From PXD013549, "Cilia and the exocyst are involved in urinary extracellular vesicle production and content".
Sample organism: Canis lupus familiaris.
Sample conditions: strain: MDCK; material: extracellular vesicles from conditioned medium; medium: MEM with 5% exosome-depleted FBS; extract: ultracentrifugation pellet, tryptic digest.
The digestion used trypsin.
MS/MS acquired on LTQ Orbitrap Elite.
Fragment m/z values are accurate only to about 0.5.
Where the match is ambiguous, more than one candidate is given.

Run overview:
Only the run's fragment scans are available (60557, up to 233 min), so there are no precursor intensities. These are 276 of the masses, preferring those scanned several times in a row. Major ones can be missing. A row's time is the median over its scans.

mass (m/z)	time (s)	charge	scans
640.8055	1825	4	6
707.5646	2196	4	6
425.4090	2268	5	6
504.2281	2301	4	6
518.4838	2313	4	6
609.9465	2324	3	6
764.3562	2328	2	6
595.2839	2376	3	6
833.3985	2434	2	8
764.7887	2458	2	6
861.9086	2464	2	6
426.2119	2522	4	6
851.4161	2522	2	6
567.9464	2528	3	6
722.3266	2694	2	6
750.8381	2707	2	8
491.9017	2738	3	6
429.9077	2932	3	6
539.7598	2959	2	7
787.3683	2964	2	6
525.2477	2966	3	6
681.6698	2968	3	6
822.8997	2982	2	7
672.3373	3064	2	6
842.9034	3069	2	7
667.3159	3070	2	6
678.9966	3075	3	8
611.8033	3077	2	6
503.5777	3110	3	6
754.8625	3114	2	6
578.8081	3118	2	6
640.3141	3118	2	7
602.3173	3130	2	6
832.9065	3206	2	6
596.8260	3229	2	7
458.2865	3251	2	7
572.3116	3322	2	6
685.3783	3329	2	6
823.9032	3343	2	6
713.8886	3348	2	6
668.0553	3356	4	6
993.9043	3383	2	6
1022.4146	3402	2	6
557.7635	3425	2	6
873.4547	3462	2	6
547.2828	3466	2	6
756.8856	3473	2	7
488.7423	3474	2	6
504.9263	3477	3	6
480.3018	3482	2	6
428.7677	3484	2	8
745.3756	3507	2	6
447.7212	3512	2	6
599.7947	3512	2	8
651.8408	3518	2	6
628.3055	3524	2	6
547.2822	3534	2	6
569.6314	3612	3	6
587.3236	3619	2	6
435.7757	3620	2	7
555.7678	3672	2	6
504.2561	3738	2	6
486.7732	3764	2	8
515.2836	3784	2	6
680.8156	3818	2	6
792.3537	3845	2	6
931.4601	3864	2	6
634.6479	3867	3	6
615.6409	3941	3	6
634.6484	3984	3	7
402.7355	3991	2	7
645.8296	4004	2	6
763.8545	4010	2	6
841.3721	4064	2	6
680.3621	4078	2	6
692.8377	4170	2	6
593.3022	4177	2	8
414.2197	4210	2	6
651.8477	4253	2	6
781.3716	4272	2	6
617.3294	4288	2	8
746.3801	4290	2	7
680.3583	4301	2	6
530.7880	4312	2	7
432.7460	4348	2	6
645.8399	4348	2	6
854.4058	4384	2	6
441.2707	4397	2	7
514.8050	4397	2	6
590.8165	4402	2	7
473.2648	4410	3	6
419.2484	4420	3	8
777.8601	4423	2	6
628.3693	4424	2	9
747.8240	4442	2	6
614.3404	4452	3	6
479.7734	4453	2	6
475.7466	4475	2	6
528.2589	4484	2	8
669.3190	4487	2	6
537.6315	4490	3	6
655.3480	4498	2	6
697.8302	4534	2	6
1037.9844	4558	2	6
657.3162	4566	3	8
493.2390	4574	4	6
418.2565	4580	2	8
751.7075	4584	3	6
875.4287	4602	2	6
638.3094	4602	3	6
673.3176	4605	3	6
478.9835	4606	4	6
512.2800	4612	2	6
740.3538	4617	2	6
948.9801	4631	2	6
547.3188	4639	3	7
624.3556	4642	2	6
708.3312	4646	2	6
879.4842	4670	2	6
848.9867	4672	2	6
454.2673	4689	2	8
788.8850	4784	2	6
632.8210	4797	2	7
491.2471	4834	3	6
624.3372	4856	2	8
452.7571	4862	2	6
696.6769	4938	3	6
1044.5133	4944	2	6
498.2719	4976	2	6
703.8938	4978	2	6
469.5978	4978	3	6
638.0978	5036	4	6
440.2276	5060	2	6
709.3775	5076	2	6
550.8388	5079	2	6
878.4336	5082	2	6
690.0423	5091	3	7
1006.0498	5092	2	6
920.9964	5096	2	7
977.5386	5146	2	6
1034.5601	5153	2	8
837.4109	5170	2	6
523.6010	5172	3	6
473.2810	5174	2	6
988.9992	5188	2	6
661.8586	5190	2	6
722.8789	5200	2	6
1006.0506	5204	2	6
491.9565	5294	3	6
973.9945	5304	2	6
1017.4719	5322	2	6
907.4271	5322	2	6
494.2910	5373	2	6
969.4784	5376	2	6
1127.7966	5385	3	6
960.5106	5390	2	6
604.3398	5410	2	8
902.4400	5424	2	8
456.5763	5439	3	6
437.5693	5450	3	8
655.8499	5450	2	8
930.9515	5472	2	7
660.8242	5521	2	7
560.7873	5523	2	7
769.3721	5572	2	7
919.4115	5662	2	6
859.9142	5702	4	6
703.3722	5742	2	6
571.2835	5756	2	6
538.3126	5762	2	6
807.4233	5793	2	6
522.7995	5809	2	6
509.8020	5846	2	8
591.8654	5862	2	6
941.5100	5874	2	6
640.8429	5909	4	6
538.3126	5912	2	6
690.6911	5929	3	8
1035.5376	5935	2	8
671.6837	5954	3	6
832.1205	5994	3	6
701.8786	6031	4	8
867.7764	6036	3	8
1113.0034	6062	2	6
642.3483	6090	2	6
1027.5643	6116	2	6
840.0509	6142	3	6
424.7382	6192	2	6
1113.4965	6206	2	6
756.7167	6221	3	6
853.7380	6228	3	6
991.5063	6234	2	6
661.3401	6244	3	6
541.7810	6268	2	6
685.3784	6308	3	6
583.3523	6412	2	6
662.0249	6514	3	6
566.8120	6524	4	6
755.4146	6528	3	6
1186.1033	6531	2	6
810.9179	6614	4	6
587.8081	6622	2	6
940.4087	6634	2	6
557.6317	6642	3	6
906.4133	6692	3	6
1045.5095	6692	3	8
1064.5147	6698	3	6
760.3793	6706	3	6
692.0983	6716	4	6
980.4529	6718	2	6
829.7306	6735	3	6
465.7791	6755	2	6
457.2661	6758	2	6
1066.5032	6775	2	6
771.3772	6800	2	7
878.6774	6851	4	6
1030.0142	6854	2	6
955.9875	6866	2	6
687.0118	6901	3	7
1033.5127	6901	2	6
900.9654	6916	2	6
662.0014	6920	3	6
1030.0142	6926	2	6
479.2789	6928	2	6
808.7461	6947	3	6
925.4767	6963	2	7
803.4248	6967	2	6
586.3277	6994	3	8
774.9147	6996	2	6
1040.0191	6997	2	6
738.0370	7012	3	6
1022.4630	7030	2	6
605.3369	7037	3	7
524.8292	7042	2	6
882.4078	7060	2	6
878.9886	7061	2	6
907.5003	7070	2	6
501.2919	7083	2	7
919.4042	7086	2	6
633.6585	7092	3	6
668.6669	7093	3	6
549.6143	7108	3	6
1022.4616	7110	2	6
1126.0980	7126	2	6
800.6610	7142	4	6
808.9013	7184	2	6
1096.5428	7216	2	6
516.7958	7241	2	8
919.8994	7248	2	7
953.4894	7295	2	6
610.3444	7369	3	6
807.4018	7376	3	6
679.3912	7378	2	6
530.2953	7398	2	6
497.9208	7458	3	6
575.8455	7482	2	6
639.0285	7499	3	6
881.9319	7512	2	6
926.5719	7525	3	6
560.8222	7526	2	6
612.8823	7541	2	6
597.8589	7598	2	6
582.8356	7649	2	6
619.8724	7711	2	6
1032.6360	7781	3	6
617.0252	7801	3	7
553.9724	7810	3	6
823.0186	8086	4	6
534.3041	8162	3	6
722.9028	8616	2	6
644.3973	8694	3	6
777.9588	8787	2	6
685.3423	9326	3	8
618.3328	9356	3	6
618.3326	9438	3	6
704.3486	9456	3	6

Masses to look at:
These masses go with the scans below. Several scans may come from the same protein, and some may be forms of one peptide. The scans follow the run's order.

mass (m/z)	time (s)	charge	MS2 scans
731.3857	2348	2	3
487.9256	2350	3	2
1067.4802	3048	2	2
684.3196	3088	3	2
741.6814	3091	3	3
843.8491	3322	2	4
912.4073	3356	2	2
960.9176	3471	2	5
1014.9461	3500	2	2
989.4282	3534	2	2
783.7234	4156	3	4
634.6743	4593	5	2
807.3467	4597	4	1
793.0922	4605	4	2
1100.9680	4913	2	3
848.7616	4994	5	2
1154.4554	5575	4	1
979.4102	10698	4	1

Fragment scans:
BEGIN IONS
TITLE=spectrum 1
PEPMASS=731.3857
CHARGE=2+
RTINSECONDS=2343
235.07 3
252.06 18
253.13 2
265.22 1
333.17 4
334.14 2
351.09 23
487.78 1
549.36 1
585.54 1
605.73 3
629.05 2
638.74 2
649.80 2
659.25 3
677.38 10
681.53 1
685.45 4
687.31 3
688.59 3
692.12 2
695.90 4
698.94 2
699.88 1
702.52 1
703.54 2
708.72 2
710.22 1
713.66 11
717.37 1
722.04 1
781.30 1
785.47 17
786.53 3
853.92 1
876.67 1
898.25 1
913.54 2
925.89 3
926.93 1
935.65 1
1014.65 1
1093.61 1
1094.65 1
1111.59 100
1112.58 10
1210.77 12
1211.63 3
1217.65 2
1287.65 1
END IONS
Fragment matches: [(688.59, "y6"), (785.47, "y7"), (1111.59, "y10"), (1210.77, "y11"), (605.73, "y11^2"), (252.06, "b2"), (351.09, "b3"), (677.38, "b6"), (235.07, "b2-NH3"), (333.17, "b3-H2O"), (659.25, "b6-H2O"), (786.53, "y7 isotope"), (1112.58, "y10 isotope"), (1211.63, "y11 isotope")]
Best candidate: GH(cam)VPTQPGTLNQR
Match probability: 50%
Also possible: (cam)-GHVPTQPGTLNQR 25%
Localization is not certain.
Protein: Basement membrane-specific heparan sulfate proteoglycan core protein (A0A8C0RWF7), if the peptide is right

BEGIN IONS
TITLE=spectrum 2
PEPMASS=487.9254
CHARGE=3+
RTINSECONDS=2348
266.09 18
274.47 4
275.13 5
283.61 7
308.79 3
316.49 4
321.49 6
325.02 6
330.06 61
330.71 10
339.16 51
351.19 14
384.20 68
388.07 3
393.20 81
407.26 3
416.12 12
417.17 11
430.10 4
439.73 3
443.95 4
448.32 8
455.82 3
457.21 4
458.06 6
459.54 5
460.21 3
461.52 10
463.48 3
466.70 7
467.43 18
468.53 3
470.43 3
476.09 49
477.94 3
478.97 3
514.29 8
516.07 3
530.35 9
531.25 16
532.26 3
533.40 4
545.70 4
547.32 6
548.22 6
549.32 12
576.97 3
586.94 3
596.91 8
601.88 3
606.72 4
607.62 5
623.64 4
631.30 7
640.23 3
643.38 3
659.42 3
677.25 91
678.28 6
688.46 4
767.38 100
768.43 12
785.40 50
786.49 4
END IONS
Fragment matches: [(417.17, "y3"), (530.35, "y4"), (631.30, "y5"), (688.46, "y6"), (785.40, "y7"), (393.20, "y7^2"), (351.19, "b3"), (448.32, "b4"), (549.32, "b5"), (677.25, "b6"), (339.16, "b6^2"), (416.12, "b8^2"), (531.25, "b5-H2O"), (266.09, "b5-H2O^2 or y4^2"), (532.26, "b5-H2O isotope"), (678.28, "b6 isotope"), (786.49, "y7 isotope")]
Best candidate: (cam)-GHVPTQPGTLNQR
Match probability: 65%
Also possible: GH(cam)VPTQPGTLNQR 5%
Localization is not certain.
Protein: Basement membrane-specific heparan sulfate proteoglycan core protein (A0A8C0RWF7), if the peptide is right

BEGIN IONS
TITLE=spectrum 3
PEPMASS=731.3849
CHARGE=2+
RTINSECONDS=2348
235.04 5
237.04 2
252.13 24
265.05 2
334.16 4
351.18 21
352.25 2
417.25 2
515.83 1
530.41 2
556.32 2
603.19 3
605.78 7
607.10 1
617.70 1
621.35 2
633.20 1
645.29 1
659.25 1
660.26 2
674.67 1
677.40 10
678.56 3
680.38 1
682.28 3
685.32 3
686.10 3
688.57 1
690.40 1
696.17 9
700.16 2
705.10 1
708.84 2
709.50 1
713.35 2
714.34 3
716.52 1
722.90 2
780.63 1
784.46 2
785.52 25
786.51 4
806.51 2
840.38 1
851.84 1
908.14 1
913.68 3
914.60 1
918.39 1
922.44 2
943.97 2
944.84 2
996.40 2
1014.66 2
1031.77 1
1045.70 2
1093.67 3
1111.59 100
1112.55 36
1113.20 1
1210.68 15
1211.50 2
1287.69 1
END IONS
Fragment matches: [(417.25, "y3"), (785.52, "y7"), (1014.66, "y9"), (1111.59, "y10"), (556.32, "y10^2"), (1210.68, "y11"), (605.78, "y11^2"), (252.13, "b2"), (351.18, "b3"), (677.40, "b6"), (1045.70, "b10"), (1287.69, "b12"), (1093.67, "y10-H2O"), (334.16, "b3-NH3"), (660.26, "b6-NH3"), (352.25, "b3 isotope"), (678.56, "b6 isotope"), (786.51, "y7 isotope"), (1112.55, "y10 isotope"), (1211.50, "y11 isotope")]
Best candidate: (cam)-GHVPTQPGTLNQR
Match probability: 70%
Also possible: GH(cam)VPTQPGTLNQR 15%
Localization is not certain.
Protein: Basement membrane-specific heparan sulfate proteoglycan core protein (A0A8C0RWF7)

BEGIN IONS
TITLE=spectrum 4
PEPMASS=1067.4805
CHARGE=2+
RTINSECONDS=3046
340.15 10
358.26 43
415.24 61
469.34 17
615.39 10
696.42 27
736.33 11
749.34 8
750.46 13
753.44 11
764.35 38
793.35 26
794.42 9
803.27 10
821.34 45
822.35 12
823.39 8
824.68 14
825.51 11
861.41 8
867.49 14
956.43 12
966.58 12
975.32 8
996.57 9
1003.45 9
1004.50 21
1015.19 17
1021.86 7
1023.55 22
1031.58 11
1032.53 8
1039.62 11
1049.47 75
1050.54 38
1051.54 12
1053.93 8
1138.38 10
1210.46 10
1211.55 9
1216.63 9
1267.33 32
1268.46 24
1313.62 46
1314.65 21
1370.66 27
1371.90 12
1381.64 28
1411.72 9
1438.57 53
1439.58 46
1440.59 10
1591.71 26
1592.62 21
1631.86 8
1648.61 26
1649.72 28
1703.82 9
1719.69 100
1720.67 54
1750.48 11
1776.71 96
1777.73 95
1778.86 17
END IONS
Fragment matches: [(358.26, "y4"), (696.42, "y7"), (867.49, "y9"), (996.57, "y10"), (1216.63, "y12"), (1313.62, "y13"), (1631.86, "y16"), (821.34, "b6"), (975.32, "b8"), (1138.38, "b9"), (1267.33, "b10"), (1438.57, "b12"), (1648.61, "b14"), (1776.71, "b15"), (340.15, "y4-H2O"), (803.27, "b6-H2O"), (793.35, "a6"), (822.35, "b6 isotope"), (1268.46, "b10 isotope"), (1314.65, "y13 isotope"), (1439.58, "b12 isotope"), (1649.72, "b14 isotope"), (1777.73, "b15 isotope")]
Best candidate: (cam)-RC(cam)ESC(cam)APGYEGNPIQPGGK
Match probability: 60%
Also possible: RC(cam)E(cam)SC(cam)APGYEGNPIQPGGK 15%
Localization is not certain.
Protein: Basement membrane-specific heparan sulfate proteoglycan core protein (A0A8C0RWF7), if the peptide is right

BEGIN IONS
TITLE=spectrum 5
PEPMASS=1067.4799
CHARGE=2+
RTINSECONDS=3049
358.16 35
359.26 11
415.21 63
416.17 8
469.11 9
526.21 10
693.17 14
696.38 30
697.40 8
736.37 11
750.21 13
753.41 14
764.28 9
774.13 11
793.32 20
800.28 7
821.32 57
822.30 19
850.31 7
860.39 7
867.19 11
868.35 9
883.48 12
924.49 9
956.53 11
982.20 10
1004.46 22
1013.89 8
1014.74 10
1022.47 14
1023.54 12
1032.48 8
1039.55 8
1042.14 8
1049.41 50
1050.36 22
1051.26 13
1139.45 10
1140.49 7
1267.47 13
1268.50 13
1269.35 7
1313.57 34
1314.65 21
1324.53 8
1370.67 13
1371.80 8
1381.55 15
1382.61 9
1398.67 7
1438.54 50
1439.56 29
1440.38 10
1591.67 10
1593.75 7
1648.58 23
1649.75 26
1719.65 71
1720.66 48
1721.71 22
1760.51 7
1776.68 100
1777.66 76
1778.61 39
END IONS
Fragment matches: [(358.16, "y4"), (696.38, "y7"), (1313.57, "y13"), (750.21, "b5"), (821.32, "b6"), (1267.47, "b10"), (1324.53, "b11"), (1438.54, "b12"), (1648.58, "b14"), (1776.68, "b15"), (469.11, "y5-NH3"), (850.31, "y9-NH3"), (793.32, "a6 or y8-NH3"), (359.26, "y4 isotope"), (697.40, "y7 isotope"), (822.30, "b6 isotope"), (1314.65, "y13 isotope"), (1439.56, "b12 isotope"), (1649.75, "b14 isotope"), (1777.66, "b15 isotope")]
Best candidate: (cam)-RC(cam)ESC(cam)APGYEGNPIQPGGK
Match probability: 20%
Also possible: RC(cam)E(cam)SC(cam)APGYEGNPIQPGGK 10%
Localization is not certain.
Protein: Basement membrane-specific heparan sulfate proteoglycan core protein (A0A8C0RWF7), if the peptide is right

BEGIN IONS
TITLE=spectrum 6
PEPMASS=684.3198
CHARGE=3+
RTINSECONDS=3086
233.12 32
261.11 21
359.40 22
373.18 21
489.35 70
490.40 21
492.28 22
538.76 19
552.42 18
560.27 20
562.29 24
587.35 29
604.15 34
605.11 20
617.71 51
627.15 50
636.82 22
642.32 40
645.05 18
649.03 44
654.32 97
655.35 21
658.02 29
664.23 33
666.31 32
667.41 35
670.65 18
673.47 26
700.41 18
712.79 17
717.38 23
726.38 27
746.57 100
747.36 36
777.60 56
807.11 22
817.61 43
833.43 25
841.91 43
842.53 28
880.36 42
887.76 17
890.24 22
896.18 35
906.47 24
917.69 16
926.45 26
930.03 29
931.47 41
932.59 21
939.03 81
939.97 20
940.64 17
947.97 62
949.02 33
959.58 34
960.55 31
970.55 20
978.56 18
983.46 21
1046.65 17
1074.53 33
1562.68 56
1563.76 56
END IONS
Fragment matches: [(489.35, "y4"), (604.15, "y5"), (717.38, "y6"), (359.40, "y6^2"), (880.36, "y7"), (617.71, "y10^2"), (746.57, "y12^2"), (627.15, "y15^3"), (560.27, "b5"), (1074.53, "b9"), (1562.68, "b13"), (817.61, "b14^2"), (939.03, "b16^2"), (587.35, "y5-NH3"), (700.41, "y6-NH3"), (930.03, "b16-H2O^2"), (490.40, "y4 isotope"), (1563.76, "b13 isotope")]
Best candidate: ATAC(cam)RPC(cam)PC(cam)PYIDASRR
Match probability: 99%
Also possible: n/a
Protein: Basement membrane-specific heparan sulfate proteoglycan core protein (A0A8C0RWF7)

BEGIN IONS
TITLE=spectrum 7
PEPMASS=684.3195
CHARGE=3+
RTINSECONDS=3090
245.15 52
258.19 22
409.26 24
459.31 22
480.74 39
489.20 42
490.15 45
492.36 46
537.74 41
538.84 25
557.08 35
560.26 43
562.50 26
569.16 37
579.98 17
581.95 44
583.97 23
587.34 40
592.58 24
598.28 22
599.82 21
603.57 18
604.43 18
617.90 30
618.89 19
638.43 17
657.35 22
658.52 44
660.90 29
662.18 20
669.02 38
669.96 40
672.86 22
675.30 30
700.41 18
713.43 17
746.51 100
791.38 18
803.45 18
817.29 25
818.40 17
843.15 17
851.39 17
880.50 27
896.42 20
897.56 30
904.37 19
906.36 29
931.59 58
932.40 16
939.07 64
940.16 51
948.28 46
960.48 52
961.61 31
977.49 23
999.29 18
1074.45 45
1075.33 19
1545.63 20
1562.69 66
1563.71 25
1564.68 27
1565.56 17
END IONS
The same precursor as scan 6 and at about the same time. The peaks in common include scan 6's b5, b9, b13, b16^2, y7, y10^2 and y12^2.
Fragment matches: [(245.15, "y4^2"), (880.50, "y7"), (977.49, "y8"), (569.16, "y9^2"), (617.90, "y10^2"), (746.51, "y12^2"), (904.37, "y14^2"), (603.57, "y14^3"), (660.90, "y16^3"), (560.26, "b5"), (657.35, "b6"), (409.26, "b7^2"), (1074.45, "b9"), (537.74, "b9^2"), (1562.69, "b13"), (939.07, "b16^2"), (700.41, "y6-NH3"), (489.20, "y4 or y8^2"), (817.29, "b7 or b14^2"), (1075.33, "b9 isotope"), (1563.71, "b13 isotope")]
Best candidate: ATAC(cam)RPC(cam)PC(cam)PYIDASRR
Match probability: 99%
Also possible: n/a
Protein: Basement membrane-specific heparan sulfate proteoglycan core protein (A0A8C0RWF7)

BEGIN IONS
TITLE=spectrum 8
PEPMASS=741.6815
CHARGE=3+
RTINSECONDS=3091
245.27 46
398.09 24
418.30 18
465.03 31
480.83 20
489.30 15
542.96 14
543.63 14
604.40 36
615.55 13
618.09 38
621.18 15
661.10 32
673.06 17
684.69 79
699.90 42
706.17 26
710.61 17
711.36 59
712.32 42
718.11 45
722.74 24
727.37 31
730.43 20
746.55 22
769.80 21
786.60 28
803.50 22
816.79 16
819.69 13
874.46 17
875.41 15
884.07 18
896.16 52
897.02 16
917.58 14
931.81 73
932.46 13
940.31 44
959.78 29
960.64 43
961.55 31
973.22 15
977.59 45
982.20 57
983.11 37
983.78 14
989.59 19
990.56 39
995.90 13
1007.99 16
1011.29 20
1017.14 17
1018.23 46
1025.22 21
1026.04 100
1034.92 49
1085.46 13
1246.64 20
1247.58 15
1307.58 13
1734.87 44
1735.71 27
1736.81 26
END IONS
Compared with scan 6, this peptide measures about 172.09 Da heavier. Shared peaks include that scan's y4, y5, y10^2 and y12^2. Moved by the same mass, divided by the ion's charge: scan 6's b9 to 1246.64 (b11 here), b13 to 1734.87 (b15 here), b16^2 to 1025.22 (b18^2 here), y15^3 to 684.69 (y17^3 here).
Fragment matches: [(418.30, "y3"), (489.30, "y4"), (245.27, "y4^2"), (604.40, "y5"), (977.59, "y8"), (618.09, "y10^2"), (746.55, "y12^2"), (940.31, "y15^2"), (990.56, "y16^2"), (661.10, "y16^3"), (1026.04, "y17^2"), (684.69, "y17^3"), (718.11, "y18^3"), (989.59, "b9"), (543.63, "b10^2"), (1246.64, "b11"), (1734.87, "b15"), (1025.22, "b18^2"), (1247.58, "b11 isotope"), (1735.71, "b15 isotope")]
Best candidate: ATATAC(cam)RPC(cam)PC(cam)PYIDASRR
Match probability: 99%
Also possible: n/a
Protein: Basement membrane-specific heparan sulfate proteoglycan core protein (A0A8C0RWF7)

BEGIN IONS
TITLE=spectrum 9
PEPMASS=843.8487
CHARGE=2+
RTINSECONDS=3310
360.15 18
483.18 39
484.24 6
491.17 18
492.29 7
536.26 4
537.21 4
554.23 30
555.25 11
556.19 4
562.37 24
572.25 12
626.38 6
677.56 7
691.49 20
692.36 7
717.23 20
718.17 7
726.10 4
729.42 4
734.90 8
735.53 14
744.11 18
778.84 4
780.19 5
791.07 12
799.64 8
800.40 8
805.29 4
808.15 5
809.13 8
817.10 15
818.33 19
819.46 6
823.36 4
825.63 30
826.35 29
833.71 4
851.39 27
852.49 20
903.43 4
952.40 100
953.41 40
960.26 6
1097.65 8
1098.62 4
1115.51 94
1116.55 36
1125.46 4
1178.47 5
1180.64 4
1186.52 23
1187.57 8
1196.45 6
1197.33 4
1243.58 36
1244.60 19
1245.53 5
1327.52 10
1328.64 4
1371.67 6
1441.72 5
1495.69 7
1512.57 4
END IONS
Fragment matches: [(360.15, "y3"), (491.17, "y4"), (562.37, "y5"), (691.49, "y6"), (851.39, "y7"), (952.40, "y8"), (1115.51, "y9"), (1186.52, "y10"), (1243.58, "y11"), (1371.67, "y12"), (744.11, "y13^2"), (572.25, "b6"), (1125.46, "b10"), (1196.45, "b11"), (1327.52, "b12"), (1441.72, "b13"), (1512.57, "b14"), (734.90, "y13-H2O^2"), (483.18, "b5-H2O"), (554.23, "b6-H2O"), (717.23, "b7-H2O"), (818.33, "b8-H2O"), (1178.47, "b11-H2O"), (1495.69, "b14-NH3"), (492.29, "y4 isotope"), (692.36, "y6 isotope"), (718.17, "b7-H2O isotope"), (953.41, "y8 isotope"), (1116.55, "y9 isotope"), (1187.57, "y10 isotope"), (1197.33, "b11 isotope"), (1244.60, "y11 isotope"), (1328.64, "b12 isotope")]
Best candidate: EADQGAYTC(cam)EAMNAR
Match probability: 99%
Also possible: n/a
Protein: Basement membrane-specific heparan sulfate proteoglycan core protein (A0A8C0RWF7)

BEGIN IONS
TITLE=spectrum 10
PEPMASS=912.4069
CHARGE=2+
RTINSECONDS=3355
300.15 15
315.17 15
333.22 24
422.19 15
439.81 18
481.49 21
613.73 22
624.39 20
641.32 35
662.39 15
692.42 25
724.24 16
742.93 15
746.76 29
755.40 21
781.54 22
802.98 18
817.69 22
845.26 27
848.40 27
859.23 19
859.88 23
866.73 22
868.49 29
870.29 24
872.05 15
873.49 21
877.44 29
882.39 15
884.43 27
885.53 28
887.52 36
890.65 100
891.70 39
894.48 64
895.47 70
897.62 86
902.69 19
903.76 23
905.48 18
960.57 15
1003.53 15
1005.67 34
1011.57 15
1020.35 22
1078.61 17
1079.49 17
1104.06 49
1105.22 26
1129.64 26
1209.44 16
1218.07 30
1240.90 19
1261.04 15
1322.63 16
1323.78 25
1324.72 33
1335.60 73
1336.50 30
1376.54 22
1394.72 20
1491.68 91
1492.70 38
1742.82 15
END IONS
Fragment matches: [(724.24, "y6"), (1078.61, "y9"), (1335.60, "y11"), (1491.68, "y12"), (422.19, "b7^2"), (1003.53, "b8"), (1376.54, "b11"), (315.17, "b3-H2O or y3-H2O"), (333.22, "y3 or b3"), (903.76, "precursor-H2O^2"), (1336.50, "y11 isotope"), (1492.70, "y12 isotope")]
Best candidate: TAC(cam)RPC(cam)PC(cam)PYIDASR
Match probability: 99%
Also possible: n/a
Protein: Basement membrane-specific heparan sulfate proteoglycan core protein (A0A8C0RWF7)

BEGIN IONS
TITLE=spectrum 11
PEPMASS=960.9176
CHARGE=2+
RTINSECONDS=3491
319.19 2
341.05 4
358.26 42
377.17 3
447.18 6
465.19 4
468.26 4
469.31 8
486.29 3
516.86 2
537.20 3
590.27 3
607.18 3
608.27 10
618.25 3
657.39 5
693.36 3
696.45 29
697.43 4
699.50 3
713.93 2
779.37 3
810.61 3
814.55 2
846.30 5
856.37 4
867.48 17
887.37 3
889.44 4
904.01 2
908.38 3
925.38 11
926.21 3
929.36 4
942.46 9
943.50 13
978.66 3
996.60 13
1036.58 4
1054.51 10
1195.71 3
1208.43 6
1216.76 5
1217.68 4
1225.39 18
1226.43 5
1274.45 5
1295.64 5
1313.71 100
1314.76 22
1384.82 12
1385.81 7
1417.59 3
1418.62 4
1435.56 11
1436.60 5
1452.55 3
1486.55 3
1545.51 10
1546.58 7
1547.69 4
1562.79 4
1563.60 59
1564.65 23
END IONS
Fragment matches: [(358.26, "y4"), (486.29, "y5"), (696.45, "y7"), (810.61, "y8"), (867.48, "y9"), (996.60, "y10"), (1216.76, "y12"), (1313.71, "y13"), (657.39, "y13^2"), (1384.82, "y14"), (377.17, "b3"), (537.20, "b4"), (608.27, "b5"), (925.38, "b8"), (1054.51, "b9"), (1225.39, "b11"), (1435.56, "b13"), (1563.60, "b14"), (468.26, "y5-H2O"), (469.31, "y5-NH3"), (978.66, "y10-H2O"), (1295.64, "y13-H2O"), (590.27, "b5-H2O"), (908.38, "b8-NH3"), (1208.43, "b11-NH3"), (1417.59, "b13-H2O"), (1418.62, "b13-NH3"), (697.43, "y7 isotope"), (926.21, "b8 isotope"), (1217.68, "y12 isotope"), (1226.43, "b11 isotope"), (1314.76, "y13 isotope"), (1385.81, "y14 isotope"), (1436.60, "b13 isotope"), (1564.65, "b14 isotope")]
Best candidate: C(cam)ESC(cam)APGYEGNPIQPGGK
Match probability: 99%
Also possible: n/a
Protein: Basement membrane-specific heparan sulfate proteoglycan core protein (A0A8C0RWF7)

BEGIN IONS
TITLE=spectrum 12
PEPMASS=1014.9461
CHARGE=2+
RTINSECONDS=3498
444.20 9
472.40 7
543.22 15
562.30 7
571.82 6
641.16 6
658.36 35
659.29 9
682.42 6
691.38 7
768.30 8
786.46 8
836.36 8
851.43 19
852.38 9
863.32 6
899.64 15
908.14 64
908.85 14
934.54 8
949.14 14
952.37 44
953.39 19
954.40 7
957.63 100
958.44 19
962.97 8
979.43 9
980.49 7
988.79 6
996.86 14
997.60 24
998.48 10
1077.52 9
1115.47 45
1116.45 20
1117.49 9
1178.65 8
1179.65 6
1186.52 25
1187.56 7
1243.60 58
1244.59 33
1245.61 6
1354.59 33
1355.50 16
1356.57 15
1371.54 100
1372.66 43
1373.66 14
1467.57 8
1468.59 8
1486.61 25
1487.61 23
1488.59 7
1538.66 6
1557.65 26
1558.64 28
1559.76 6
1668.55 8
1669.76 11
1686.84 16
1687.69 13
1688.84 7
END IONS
Against scan 9, this peptide measures about 342.19 Da heavier. Recurring here: scan 9's y5, y6, y7, y8, y9, y10, y11 and y12. Shifted by that mass: scan 9's b10 to 1467.57 (b13 here), b11 to 1538.66 (b14 here), b12 to 1669.76 (b15 here).
Fragment matches: [(562.30, "y5"), (691.38, "y6"), (851.43, "y7"), (952.37, "y8"), (1115.47, "y9"), (1186.52, "y10"), (1243.60, "y11"), (1371.54, "y12"), (1486.61, "y13"), (1557.65, "y14"), (1686.84, "y15"), (908.14, "y16^2"), (957.63, "y17^2"), (472.40, "b4"), (543.22, "b5"), (658.36, "b6"), (786.46, "b7"), (1077.52, "b10"), (1178.65, "b11"), (1467.57, "b13"), (1538.66, "b14"), (1669.76, "b15"), (934.54, "y8-H2O"), (1354.59, "y12-NH3"), (1468.59, "y13-H2O"), (1668.55, "y15-H2O"), (641.16, "b6-NH3"), (768.30, "b7-H2O"), (444.20, "a4"), (659.29, "b6 isotope"), (852.38, "y7 isotope"), (953.39, "y8 isotope"), (1116.45, "y9 isotope"), (1179.65, "b11 isotope"), (1187.56, "y10 isotope"), (1244.59, "y11 isotope"), (1355.50, "y12-NH3 isotope"), (1372.66, "y12 isotope"), (1487.61, "y13 isotope"), (1558.64, "y14 isotope"), (1687.69, "y15 isotope")]
Best candidate: DVKEADQGAYTC(cam)EAMNAR
Match probability: 99%
Also possible: n/a
Protein: Basement membrane-specific heparan sulfate proteoglycan core protein (A0A8C0RWF7)

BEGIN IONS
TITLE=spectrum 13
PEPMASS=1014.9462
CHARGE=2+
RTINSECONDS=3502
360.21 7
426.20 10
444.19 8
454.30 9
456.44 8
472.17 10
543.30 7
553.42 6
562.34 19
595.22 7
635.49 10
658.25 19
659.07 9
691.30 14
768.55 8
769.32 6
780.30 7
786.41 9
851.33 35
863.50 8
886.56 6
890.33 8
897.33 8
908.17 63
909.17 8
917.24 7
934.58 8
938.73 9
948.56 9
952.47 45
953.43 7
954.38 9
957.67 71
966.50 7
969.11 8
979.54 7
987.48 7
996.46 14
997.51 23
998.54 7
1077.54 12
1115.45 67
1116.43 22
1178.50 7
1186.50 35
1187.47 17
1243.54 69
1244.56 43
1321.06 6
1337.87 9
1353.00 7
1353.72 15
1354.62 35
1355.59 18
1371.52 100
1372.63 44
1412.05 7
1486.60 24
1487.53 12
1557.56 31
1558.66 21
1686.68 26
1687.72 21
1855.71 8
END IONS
Same precursor as scan 12 and at about the same time. Recurring here: that scan's y10, y11, y12, y13, y14, y15, y16^2 and y17^2.
Fragment matches: [(360.21, "y3"), (562.34, "y5"), (691.30, "y6"), (851.33, "y7"), (952.47, "y8"), (1115.45, "y9"), (1186.50, "y10"), (1243.54, "y11"), (1371.52, "y12"), (1486.60, "y13"), (1557.56, "y14"), (1686.68, "y15"), (908.17, "y16^2"), (957.67, "y17^2"), (472.17, "b4"), (543.30, "b5"), (658.25, "b6"), (786.41, "b7"), (1077.54, "b10"), (1178.50, "b11"), (948.56, "y17-H2O^2"), (454.30, "b4-H2O"), (897.33, "b9-NH3"), (444.19, "a4"), (886.56, "a9"), (659.07, "b6 isotope"), (953.43, "y8 isotope"), (1116.43, "y9 isotope"), (1187.47, "y10 isotope"), (1244.56, "y11 isotope"), (1372.63, "y12 isotope"), (1487.53, "y13 isotope"), (1558.66, "y14 isotope"), (1687.72, "y15 isotope")]
Best candidate: DVKEADQGAYTC(cam)EAMNAR
Match probability: 99%
Also possible: n/a
Protein: Basement membrane-specific heparan sulfate proteoglycan core protein (A0A8C0RWF7)

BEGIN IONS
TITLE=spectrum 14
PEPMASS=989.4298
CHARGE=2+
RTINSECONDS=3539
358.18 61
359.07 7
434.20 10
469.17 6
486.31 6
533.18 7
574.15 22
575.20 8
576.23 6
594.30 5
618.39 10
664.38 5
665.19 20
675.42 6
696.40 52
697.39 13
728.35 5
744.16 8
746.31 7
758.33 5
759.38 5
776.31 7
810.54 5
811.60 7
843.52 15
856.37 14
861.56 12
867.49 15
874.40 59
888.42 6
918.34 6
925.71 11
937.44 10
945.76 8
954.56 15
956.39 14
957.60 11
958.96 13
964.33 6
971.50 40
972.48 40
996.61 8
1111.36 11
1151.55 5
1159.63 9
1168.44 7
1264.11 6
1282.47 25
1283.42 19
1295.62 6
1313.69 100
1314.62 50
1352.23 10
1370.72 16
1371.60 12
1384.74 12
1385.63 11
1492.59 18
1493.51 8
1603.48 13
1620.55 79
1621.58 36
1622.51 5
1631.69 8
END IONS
Compared with scan 11, this peptide measures about 57.02 Da heavier. The peaks in common include scan 11's y4, y5, y7, y8, y9, y10, y13 and y14. Moved by the same mass: scan 11's b4 to 594.30, b5 to 665.19, b9 to 1111.36, b11 to 1282.47, b13 to 1492.59.
Fragment matches: [(358.18, "y4"), (486.31, "y5"), (696.40, "y7"), (810.54, "y8"), (867.49, "y9"), (996.61, "y10"), (1159.63, "y11"), (1313.69, "y13"), (1384.74, "y14"), (1631.69, "y16"), (594.30, "b4"), (665.19, "b5"), (1111.36, "b9"), (1168.44, "b10"), (1282.47, "b11"), (1492.59, "b13"), (1620.55, "b14"), (469.17, "y5-NH3"), (1295.62, "y13-H2O"), (744.16, "b6-H2O"), (964.33, "b8-H2O"), (434.20, "b3 or y9^2"), (359.07, "y4 isotope"), (697.39, "y7 isotope"), (1283.42, "b11 isotope"), (1314.62, "y13 isotope"), (1385.63, "y14 isotope"), (1493.51, "b13 isotope"), (1621.58, "b14 isotope")]
Best candidate: (cam)-C(cam)ESC(cam)APGYEGNPIQPGGK
Match probability: 75%
Also possible: n/a
Protein: Basement membrane-specific heparan sulfate proteoglycan core protein (A0A8C0RWF7), if the peptide is right

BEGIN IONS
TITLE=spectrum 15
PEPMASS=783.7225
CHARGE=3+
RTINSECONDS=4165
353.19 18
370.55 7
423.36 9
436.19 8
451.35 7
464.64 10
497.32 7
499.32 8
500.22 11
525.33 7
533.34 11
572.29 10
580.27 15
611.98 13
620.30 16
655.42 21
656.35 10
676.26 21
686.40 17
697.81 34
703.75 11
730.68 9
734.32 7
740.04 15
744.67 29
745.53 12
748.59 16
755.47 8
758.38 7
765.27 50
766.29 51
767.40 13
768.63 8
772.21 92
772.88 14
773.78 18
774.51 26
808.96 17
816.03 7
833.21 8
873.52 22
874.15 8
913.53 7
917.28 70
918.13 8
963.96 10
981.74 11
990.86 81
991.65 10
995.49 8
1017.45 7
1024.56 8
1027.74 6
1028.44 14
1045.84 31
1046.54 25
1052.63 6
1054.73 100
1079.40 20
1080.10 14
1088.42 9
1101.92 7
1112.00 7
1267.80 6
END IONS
Fragment matches: [(499.32, "y4"), (655.42, "y5"), (533.34, "y9^2"), (676.26, "y11^2"), (744.67, "y12^2"), (808.96, "y13^2"), (873.52, "y14^2"), (917.28, "y15^2"), (990.86, "y16^2"), (1054.73, "y17^2"), (1088.42, "b18^2"), (353.19, "b3-NH3"), (500.22, "b4-NH3 or b8^2"), (656.35, "y5 isotope")]
Best candidate: QIQFSEEHWVHESGRPVQR
Match probability: 99%
Also possible: n/a
Protein: Basement membrane-specific heparan sulfate proteoglycan core protein (A0A8C0RWF7)

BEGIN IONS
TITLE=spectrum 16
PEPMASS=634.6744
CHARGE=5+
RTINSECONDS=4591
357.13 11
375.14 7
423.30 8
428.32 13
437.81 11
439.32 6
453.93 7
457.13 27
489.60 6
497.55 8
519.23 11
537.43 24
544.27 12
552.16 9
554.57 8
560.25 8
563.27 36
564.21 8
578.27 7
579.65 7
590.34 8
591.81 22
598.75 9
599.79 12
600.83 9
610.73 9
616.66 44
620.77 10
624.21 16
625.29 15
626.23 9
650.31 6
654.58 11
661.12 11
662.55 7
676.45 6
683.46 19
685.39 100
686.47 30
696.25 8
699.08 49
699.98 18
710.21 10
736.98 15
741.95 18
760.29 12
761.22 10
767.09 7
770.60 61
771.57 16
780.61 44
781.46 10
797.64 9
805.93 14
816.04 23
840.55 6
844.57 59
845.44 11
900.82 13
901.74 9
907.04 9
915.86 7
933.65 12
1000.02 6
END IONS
Fragment matches: [(423.30, "y3"), (560.25, "y4"), (453.93, "y7^2"), (685.39, "y11^2"), (741.95, "y12^2"), (770.60, "y13^2"), (805.93, "y14^2"), (915.86, "y16^2"), (699.08, "b12^2"), (780.61, "b13^2"), (816.04, "b14^2"), (844.57, "b15^2"), (563.27, "b15^3"), (900.82, "b16^2")]
Best candidate: AHSVEEC(cam)RC(cam)PIGYAGLSC(cam)ESC(cam)DAHFTR
Match probability: 90%
Also possible: n/a
Protein: Basement membrane-specific heparan sulfate proteoglycan core protein (A0A8C0RWF7)

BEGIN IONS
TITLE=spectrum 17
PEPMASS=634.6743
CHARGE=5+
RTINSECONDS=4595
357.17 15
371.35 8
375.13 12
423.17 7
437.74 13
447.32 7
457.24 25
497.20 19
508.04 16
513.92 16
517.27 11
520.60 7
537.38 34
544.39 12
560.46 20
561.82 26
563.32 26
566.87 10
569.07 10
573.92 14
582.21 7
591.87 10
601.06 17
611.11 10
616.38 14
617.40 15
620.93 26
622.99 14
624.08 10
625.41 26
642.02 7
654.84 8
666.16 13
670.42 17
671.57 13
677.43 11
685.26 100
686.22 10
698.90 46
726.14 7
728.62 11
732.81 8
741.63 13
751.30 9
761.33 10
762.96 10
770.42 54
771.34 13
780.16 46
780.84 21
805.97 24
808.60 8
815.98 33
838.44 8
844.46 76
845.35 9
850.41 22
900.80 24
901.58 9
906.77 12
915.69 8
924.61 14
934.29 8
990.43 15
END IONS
The same precursor as scan 16 and at about the same time. The peaks in common include scan 16's b13^2, b14^2, b15^2, y3, y4, y11^2, y13^2 and y14^2.
Fragment matches: [(423.17, "y3"), (560.46, "y4"), (642.02, "y10^2"), (685.26, "y11^2"), (770.42, "y13^2"), (805.97, "y14^2"), (670.42, "b11^2"), (698.90, "b12^2"), (780.16, "b13^2"), (815.98, "b14^2"), (844.46, "b15^2")]
Best candidate: AHSVEEC(cam)RC(cam)PIGYAGLSC(cam)ESC(cam)DAHFTR
Match probability: 99%
Also possible: n/a
Protein: Basement membrane-specific heparan sulfate proteoglycan core protein (A0A8C0RWF7)

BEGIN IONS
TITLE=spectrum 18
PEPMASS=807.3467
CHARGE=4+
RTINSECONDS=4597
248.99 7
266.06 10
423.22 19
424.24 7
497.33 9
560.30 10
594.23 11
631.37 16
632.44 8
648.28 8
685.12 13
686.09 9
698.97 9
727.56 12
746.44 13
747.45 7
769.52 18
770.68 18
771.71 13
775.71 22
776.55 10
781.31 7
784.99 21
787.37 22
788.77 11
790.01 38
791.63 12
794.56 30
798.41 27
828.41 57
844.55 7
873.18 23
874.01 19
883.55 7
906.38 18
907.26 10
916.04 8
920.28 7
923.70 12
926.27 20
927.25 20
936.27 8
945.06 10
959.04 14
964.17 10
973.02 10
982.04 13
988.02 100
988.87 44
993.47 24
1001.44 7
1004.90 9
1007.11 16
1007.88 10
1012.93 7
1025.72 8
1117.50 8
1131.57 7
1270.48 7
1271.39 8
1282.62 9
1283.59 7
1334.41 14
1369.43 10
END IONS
Fragment matches: [(423.22, "y3"), (560.30, "y4"), (631.37, "y5"), (746.44, "y6"), (906.38, "y7"), (993.47, "y8"), (497.33, "y8^2"), (1282.62, "y10"), (1369.43, "y11"), (770.68, "y13^2"), (916.04, "y16^2"), (959.04, "y24^3"), (988.02, "y25^3"), (266.06, "b2"), (594.23, "b9^2"), (1283.59, "b10"), (698.97, "b11^2"), (727.56, "b12^2"), (844.55, "b14^2"), (873.18, "b15^2"), (1117.50, "b19^2"), (1334.41, "b23^2"), (964.17, "b17-H2O^2 or y17-NH3^2"), (632.44, "y5 isotope"), (747.45, "y6 isotope"), (907.26, "y7 isotope")]
Best candidate: AH(cam)SVEEC(cam)RC(cam)PIGYAGLSC(cam)ESC(cam)DAHFTR
Match probability: 35%
Also possible: (cam)-AHSVEEC(cam)RC(cam)PIGYAGLSC(cam)ESC(cam)DAHFTR 30%
Localization is not certain.
Protein: Basement membrane-specific heparan sulfate proteoglycan core protein (A0A8C0RWF7), if the peptide is right

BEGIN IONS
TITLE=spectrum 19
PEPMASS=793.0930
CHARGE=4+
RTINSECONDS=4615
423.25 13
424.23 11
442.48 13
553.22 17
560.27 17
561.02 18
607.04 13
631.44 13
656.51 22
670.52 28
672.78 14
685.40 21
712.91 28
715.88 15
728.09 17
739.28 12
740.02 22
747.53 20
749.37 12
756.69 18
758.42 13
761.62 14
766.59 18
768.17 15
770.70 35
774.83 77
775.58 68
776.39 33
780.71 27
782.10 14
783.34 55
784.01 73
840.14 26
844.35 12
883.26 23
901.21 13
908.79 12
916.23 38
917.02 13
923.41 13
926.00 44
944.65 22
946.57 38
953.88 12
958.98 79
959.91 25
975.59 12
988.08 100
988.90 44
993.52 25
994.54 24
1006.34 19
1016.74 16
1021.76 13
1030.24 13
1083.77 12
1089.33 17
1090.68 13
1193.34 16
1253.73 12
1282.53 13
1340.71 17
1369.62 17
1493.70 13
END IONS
Same neutral mass as scan 16, at another charge and at about the same time. The peaks in common include that scan's b15^2, b16^2, y3, y4, y11^2, y13^2 and y16^2.
Fragment matches: [(423.25, "y3"), (560.27, "y4"), (631.44, "y5"), (993.52, "y8"), (1282.53, "y10"), (1369.62, "y11"), (685.40, "y11^2"), (770.70, "y13^2"), (916.23, "y16^2"), (926.00, "y23^3"), (958.98, "y24^3"), (988.08, "y25^3"), (670.52, "b11^2"), (844.35, "b15^2"), (901.21, "b16^2"), (944.65, "b17^2"), (1089.33, "b19^2")]
Best candidate: AHSVEEC(cam)RC(cam)PIGYAGLSC(cam)ESC(cam)DAHFTR
Match probability: 99%
Also possible: n/a
Protein: Basement membrane-specific heparan sulfate proteoglycan core protein (A0A8C0RWF7)

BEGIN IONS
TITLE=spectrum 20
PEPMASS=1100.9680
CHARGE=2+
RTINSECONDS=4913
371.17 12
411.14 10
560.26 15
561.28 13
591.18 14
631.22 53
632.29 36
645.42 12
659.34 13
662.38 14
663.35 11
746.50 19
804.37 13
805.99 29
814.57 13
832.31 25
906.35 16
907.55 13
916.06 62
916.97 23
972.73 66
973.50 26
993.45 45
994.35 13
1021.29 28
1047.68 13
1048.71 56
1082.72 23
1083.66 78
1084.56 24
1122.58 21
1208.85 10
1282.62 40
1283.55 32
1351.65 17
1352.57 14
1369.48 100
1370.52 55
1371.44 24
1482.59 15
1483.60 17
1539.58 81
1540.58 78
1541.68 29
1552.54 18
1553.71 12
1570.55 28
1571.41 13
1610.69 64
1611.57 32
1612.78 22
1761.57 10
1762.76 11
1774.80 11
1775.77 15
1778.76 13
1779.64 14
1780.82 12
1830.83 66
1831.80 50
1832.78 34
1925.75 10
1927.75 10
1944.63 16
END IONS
Against scan 16, the neutral mass is about 968.41 Da lighter. The peaks in common include that scan's y4, y14^2 and y16^2.
Fragment matches: [(560.26, "y4"), (631.22, "y5"), (746.50, "y6"), (906.35, "y7"), (993.45, "y8"), (1122.58, "y9"), (1282.62, "y10"), (1369.48, "y11"), (1482.59, "y12"), (1539.58, "y13"), (1610.69, "y14"), (805.99, "y14^2"), (1830.83, "y16"), (916.06, "y16^2"), (972.73, "y17^2"), (1021.29, "y18^2"), (371.17, "b3"), (591.18, "b5"), (662.38, "b6"), (832.31, "b8"), (1570.55, "b14"), (1778.76, "b16"), (1925.75, "b17"), (1552.54, "b14-H2O"), (804.37, "a8"), (994.35, "y8 isotope"), (1283.55, "y10 isotope"), (1370.52, "y11 isotope"), (1483.60, "y12 isotope"), (1540.58, "y13 isotope"), (1553.71, "b14-H2O isotope"), (1571.41, "b14 isotope"), (1611.57, "y14 isotope"), (1779.64, "b16 isotope"), (1831.80, "y16 isotope")]
Best candidate: C(cam)PIGYAGLSC(cam)ESC(cam)DAHFTR
Match probability: 99%
Also possible: n/a
Protein: Basement membrane-specific heparan sulfate proteoglycan core protein (A0A8C0RWF7)

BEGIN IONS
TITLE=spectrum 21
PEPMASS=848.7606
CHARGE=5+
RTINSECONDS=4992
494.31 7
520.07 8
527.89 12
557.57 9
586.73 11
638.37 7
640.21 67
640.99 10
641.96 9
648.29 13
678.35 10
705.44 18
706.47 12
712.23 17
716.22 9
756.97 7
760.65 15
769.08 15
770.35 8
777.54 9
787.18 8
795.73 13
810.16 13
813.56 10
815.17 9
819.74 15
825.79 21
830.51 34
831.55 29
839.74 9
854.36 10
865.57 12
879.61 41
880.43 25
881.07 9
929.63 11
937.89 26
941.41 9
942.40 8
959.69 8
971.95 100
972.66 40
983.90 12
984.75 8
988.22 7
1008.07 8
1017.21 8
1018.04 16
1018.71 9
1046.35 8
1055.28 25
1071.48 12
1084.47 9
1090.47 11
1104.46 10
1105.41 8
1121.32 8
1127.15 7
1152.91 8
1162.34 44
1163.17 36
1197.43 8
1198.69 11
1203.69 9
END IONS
Fragment matches: [(648.29, "y5"), (705.44, "y6"), (879.61, "y15^2"), (1017.21, "y17^2"), (494.31, "b3"), (941.41, "b7"), (1104.46, "b17^2"), (1162.34, "b18^2"), (1008.07, "y17-H2O^2"), (1152.91, "b18-H2O^2")]
Best candidate: (cam)-LWHC(cam)DGDFDC(cam)EDRTDEVDC(cam)PAKRPEDVC(cam)GPTQFR
Match probability: 25%
Also possible: LWH(cam)C(cam)DGDFDC(cam)EDRTDEVDC(cam)PAKRPEDVC(cam)GPTQFR 5%
Localization is not certain.
Protein: Basement membrane-specific heparan sulfate proteoglycan core protein (A0A8C0RWF7), if the peptide is right

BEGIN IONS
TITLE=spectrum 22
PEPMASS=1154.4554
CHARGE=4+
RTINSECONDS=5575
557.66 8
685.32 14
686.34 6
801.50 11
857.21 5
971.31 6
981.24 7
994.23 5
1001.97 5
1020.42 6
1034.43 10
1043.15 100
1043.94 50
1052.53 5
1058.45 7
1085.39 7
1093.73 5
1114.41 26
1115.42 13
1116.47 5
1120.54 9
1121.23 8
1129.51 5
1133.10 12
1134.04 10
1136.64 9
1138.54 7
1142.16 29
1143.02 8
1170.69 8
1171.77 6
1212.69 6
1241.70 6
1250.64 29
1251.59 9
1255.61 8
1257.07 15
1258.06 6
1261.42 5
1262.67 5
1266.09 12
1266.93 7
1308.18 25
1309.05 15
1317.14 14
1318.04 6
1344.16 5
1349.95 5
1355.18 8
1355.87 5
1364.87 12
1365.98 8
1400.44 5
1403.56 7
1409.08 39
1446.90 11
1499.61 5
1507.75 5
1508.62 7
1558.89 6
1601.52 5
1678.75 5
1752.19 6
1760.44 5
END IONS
Fragment matches: [(685.32, "y6"), (1114.41, "y10"), (1261.42, "y11"), (1601.52, "y14"), (801.50, "y14^2"), (1043.15, "y18^2"), (1142.16, "y20^2"), (1170.69, "y21^2"), (1250.64, "y22^2"), (1308.18, "y23^2"), (1364.87, "y24^2"), (1558.89, "y28^2"), (1120.54, "y30^3"), (1760.44, "y31^2"), (1255.61, "y33^3"), (1317.14, "y35^3"), (981.24, "b8"), (1499.61, "b12"), (1058.45, "b18^2"), (1138.54, "b19^2"), (1266.09, "b22^2"), (1507.75, "b26^2"), (1133.10, "y20-H2O^2"), (1257.07, "b22-H2O^2"), (686.34, "y6 isotope"), (1115.42, "y10 isotope")]
Best candidate: DYIC(cam)DGQEDC(cam)KDGSDELDC(cam)GPTPPC(cam)EPNEFPC(cam)GN(deam)GHC(cam)ALK
Match probability: 95%
Also possible: n/a
Protein: Basement membrane-specific heparan sulfate proteoglycan core protein (A0A8C0RWF7)

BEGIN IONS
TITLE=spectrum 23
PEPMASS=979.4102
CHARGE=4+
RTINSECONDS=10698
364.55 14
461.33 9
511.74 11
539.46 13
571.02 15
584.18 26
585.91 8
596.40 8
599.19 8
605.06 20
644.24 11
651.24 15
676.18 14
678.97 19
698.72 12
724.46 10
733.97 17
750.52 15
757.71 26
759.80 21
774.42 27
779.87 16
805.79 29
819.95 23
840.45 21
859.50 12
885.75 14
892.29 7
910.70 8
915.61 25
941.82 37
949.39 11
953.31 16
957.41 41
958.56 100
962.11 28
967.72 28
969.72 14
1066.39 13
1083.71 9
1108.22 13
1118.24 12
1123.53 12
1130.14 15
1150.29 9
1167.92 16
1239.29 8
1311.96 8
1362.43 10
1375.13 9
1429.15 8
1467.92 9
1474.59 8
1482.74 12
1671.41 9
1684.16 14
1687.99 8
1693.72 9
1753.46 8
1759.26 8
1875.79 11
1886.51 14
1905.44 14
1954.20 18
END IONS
Fragment matches: no ion series assigned
Best candidate: not identified

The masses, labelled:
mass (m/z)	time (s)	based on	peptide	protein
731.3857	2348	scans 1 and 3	(cam)-GHVPTQPGTLNQR (site uncertain)	Basement membrane-specific heparan sulfate proteoglycan core protein (A0A8C0RWF7)
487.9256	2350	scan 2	(cam)-GHVPTQPGTLNQR (uncertain)	Basement membrane-specific heparan sulfate proteoglycan core protein (A0A8C0RWF7), if the peptide is right
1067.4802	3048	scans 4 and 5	(cam)-RC(cam)ESC(cam)APGYEGNPIQPGGK (uncertain)	Basement membrane-specific heparan sulfate proteoglycan core protein (A0A8C0RWF7), if the peptide is right
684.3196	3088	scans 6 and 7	ATAC(cam)RPC(cam)PC(cam)PYIDASRR	Basement membrane-specific heparan sulfate proteoglycan core protein (A0A8C0RWF7)
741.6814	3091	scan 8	ATATAC(cam)RPC(cam)PC(cam)PYIDASRR	Basement membrane-specific heparan sulfate proteoglycan core protein (A0A8C0RWF7)
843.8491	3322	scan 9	EADQGAYTC(cam)EAMNAR	Basement membrane-specific heparan sulfate proteoglycan core protein (A0A8C0RWF7)
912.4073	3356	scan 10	TAC(cam)RPC(cam)PC(cam)PYIDASR	Basement membrane-specific heparan sulfate proteoglycan core protein (A0A8C0RWF7)
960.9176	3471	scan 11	C(cam)ESC(cam)APGYEGNPIQPGGK	Basement membrane-specific heparan sulfate proteoglycan core protein (A0A8C0RWF7)
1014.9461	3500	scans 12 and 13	DVKEADQGAYTC(cam)EAMNAR	Basement membrane-specific heparan sulfate proteoglycan core protein (A0A8C0RWF7)
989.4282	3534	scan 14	(cam)-C(cam)ESC(cam)APGYEGNPIQPGGK (uncertain)	Basement membrane-specific heparan sulfate proteoglycan core protein (A0A8C0RWF7), if the peptide is right
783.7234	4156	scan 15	QIQFSEEHWVHESGRPVQR	Basement membrane-specific heparan sulfate proteoglycan core protein (A0A8C0RWF7)
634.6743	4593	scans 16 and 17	AHSVEEC(cam)RC(cam)PIGYAGLSC(cam)ESC(cam)DAHFTR	Basement membrane-specific heparan sulfate proteoglycan core protein (A0A8C0RWF7)
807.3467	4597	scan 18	AH(cam)SVEEC(cam)RC(cam)PIGYAGLSC(cam)ESC(cam)DAHFTR (only a guess)	Basement membrane-specific heparan sulfate proteoglycan core protein (A0A8C0RWF7), if the peptide is right
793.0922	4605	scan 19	AHSVEEC(cam)RC(cam)PIGYAGLSC(cam)ESC(cam)DAHFTR	Basement membrane-specific heparan sulfate proteoglycan core protein (A0A8C0RWF7)
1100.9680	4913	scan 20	C(cam)PIGYAGLSC(cam)ESC(cam)DAHFTR	Basement membrane-specific heparan sulfate proteoglycan core protein (A0A8C0RWF7)
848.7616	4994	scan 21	(cam)-LWHC(cam)DGDFDC(cam)EDRTDEVDC(cam)PAKRPEDVC(cam)GPTQFR (only a guess)	Basement membrane-specific heparan sulfate proteoglycan core protein (A0A8C0RWF7), if the peptide is right
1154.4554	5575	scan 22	DYIC(cam)DGQEDC(cam)KDGSDELDC(cam)GPTPPC(cam)EPNEFPC(cam)GN(deam)GHC(cam)ALK	Basement membrane-specific heparan sulfate proteoglycan core protein (A0A8C0RWF7)
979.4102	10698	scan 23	no label	-

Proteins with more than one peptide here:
- Scans 3, 6, 7, 8, 9, 10, 11, 12, 13, 15, 16, 17, 19, 20 and 22: 11 peptides of Basement membrane-specific heparan sulfate proteoglycan core protein (A0A8C0RWF7). These scans cover residues 76-115, 243-260, 423-454, 500-526, 581-599 and 626-643 of its 4074 residues. Scans 1, 2, 4, 5, 14, 18 and 21 may belong here too.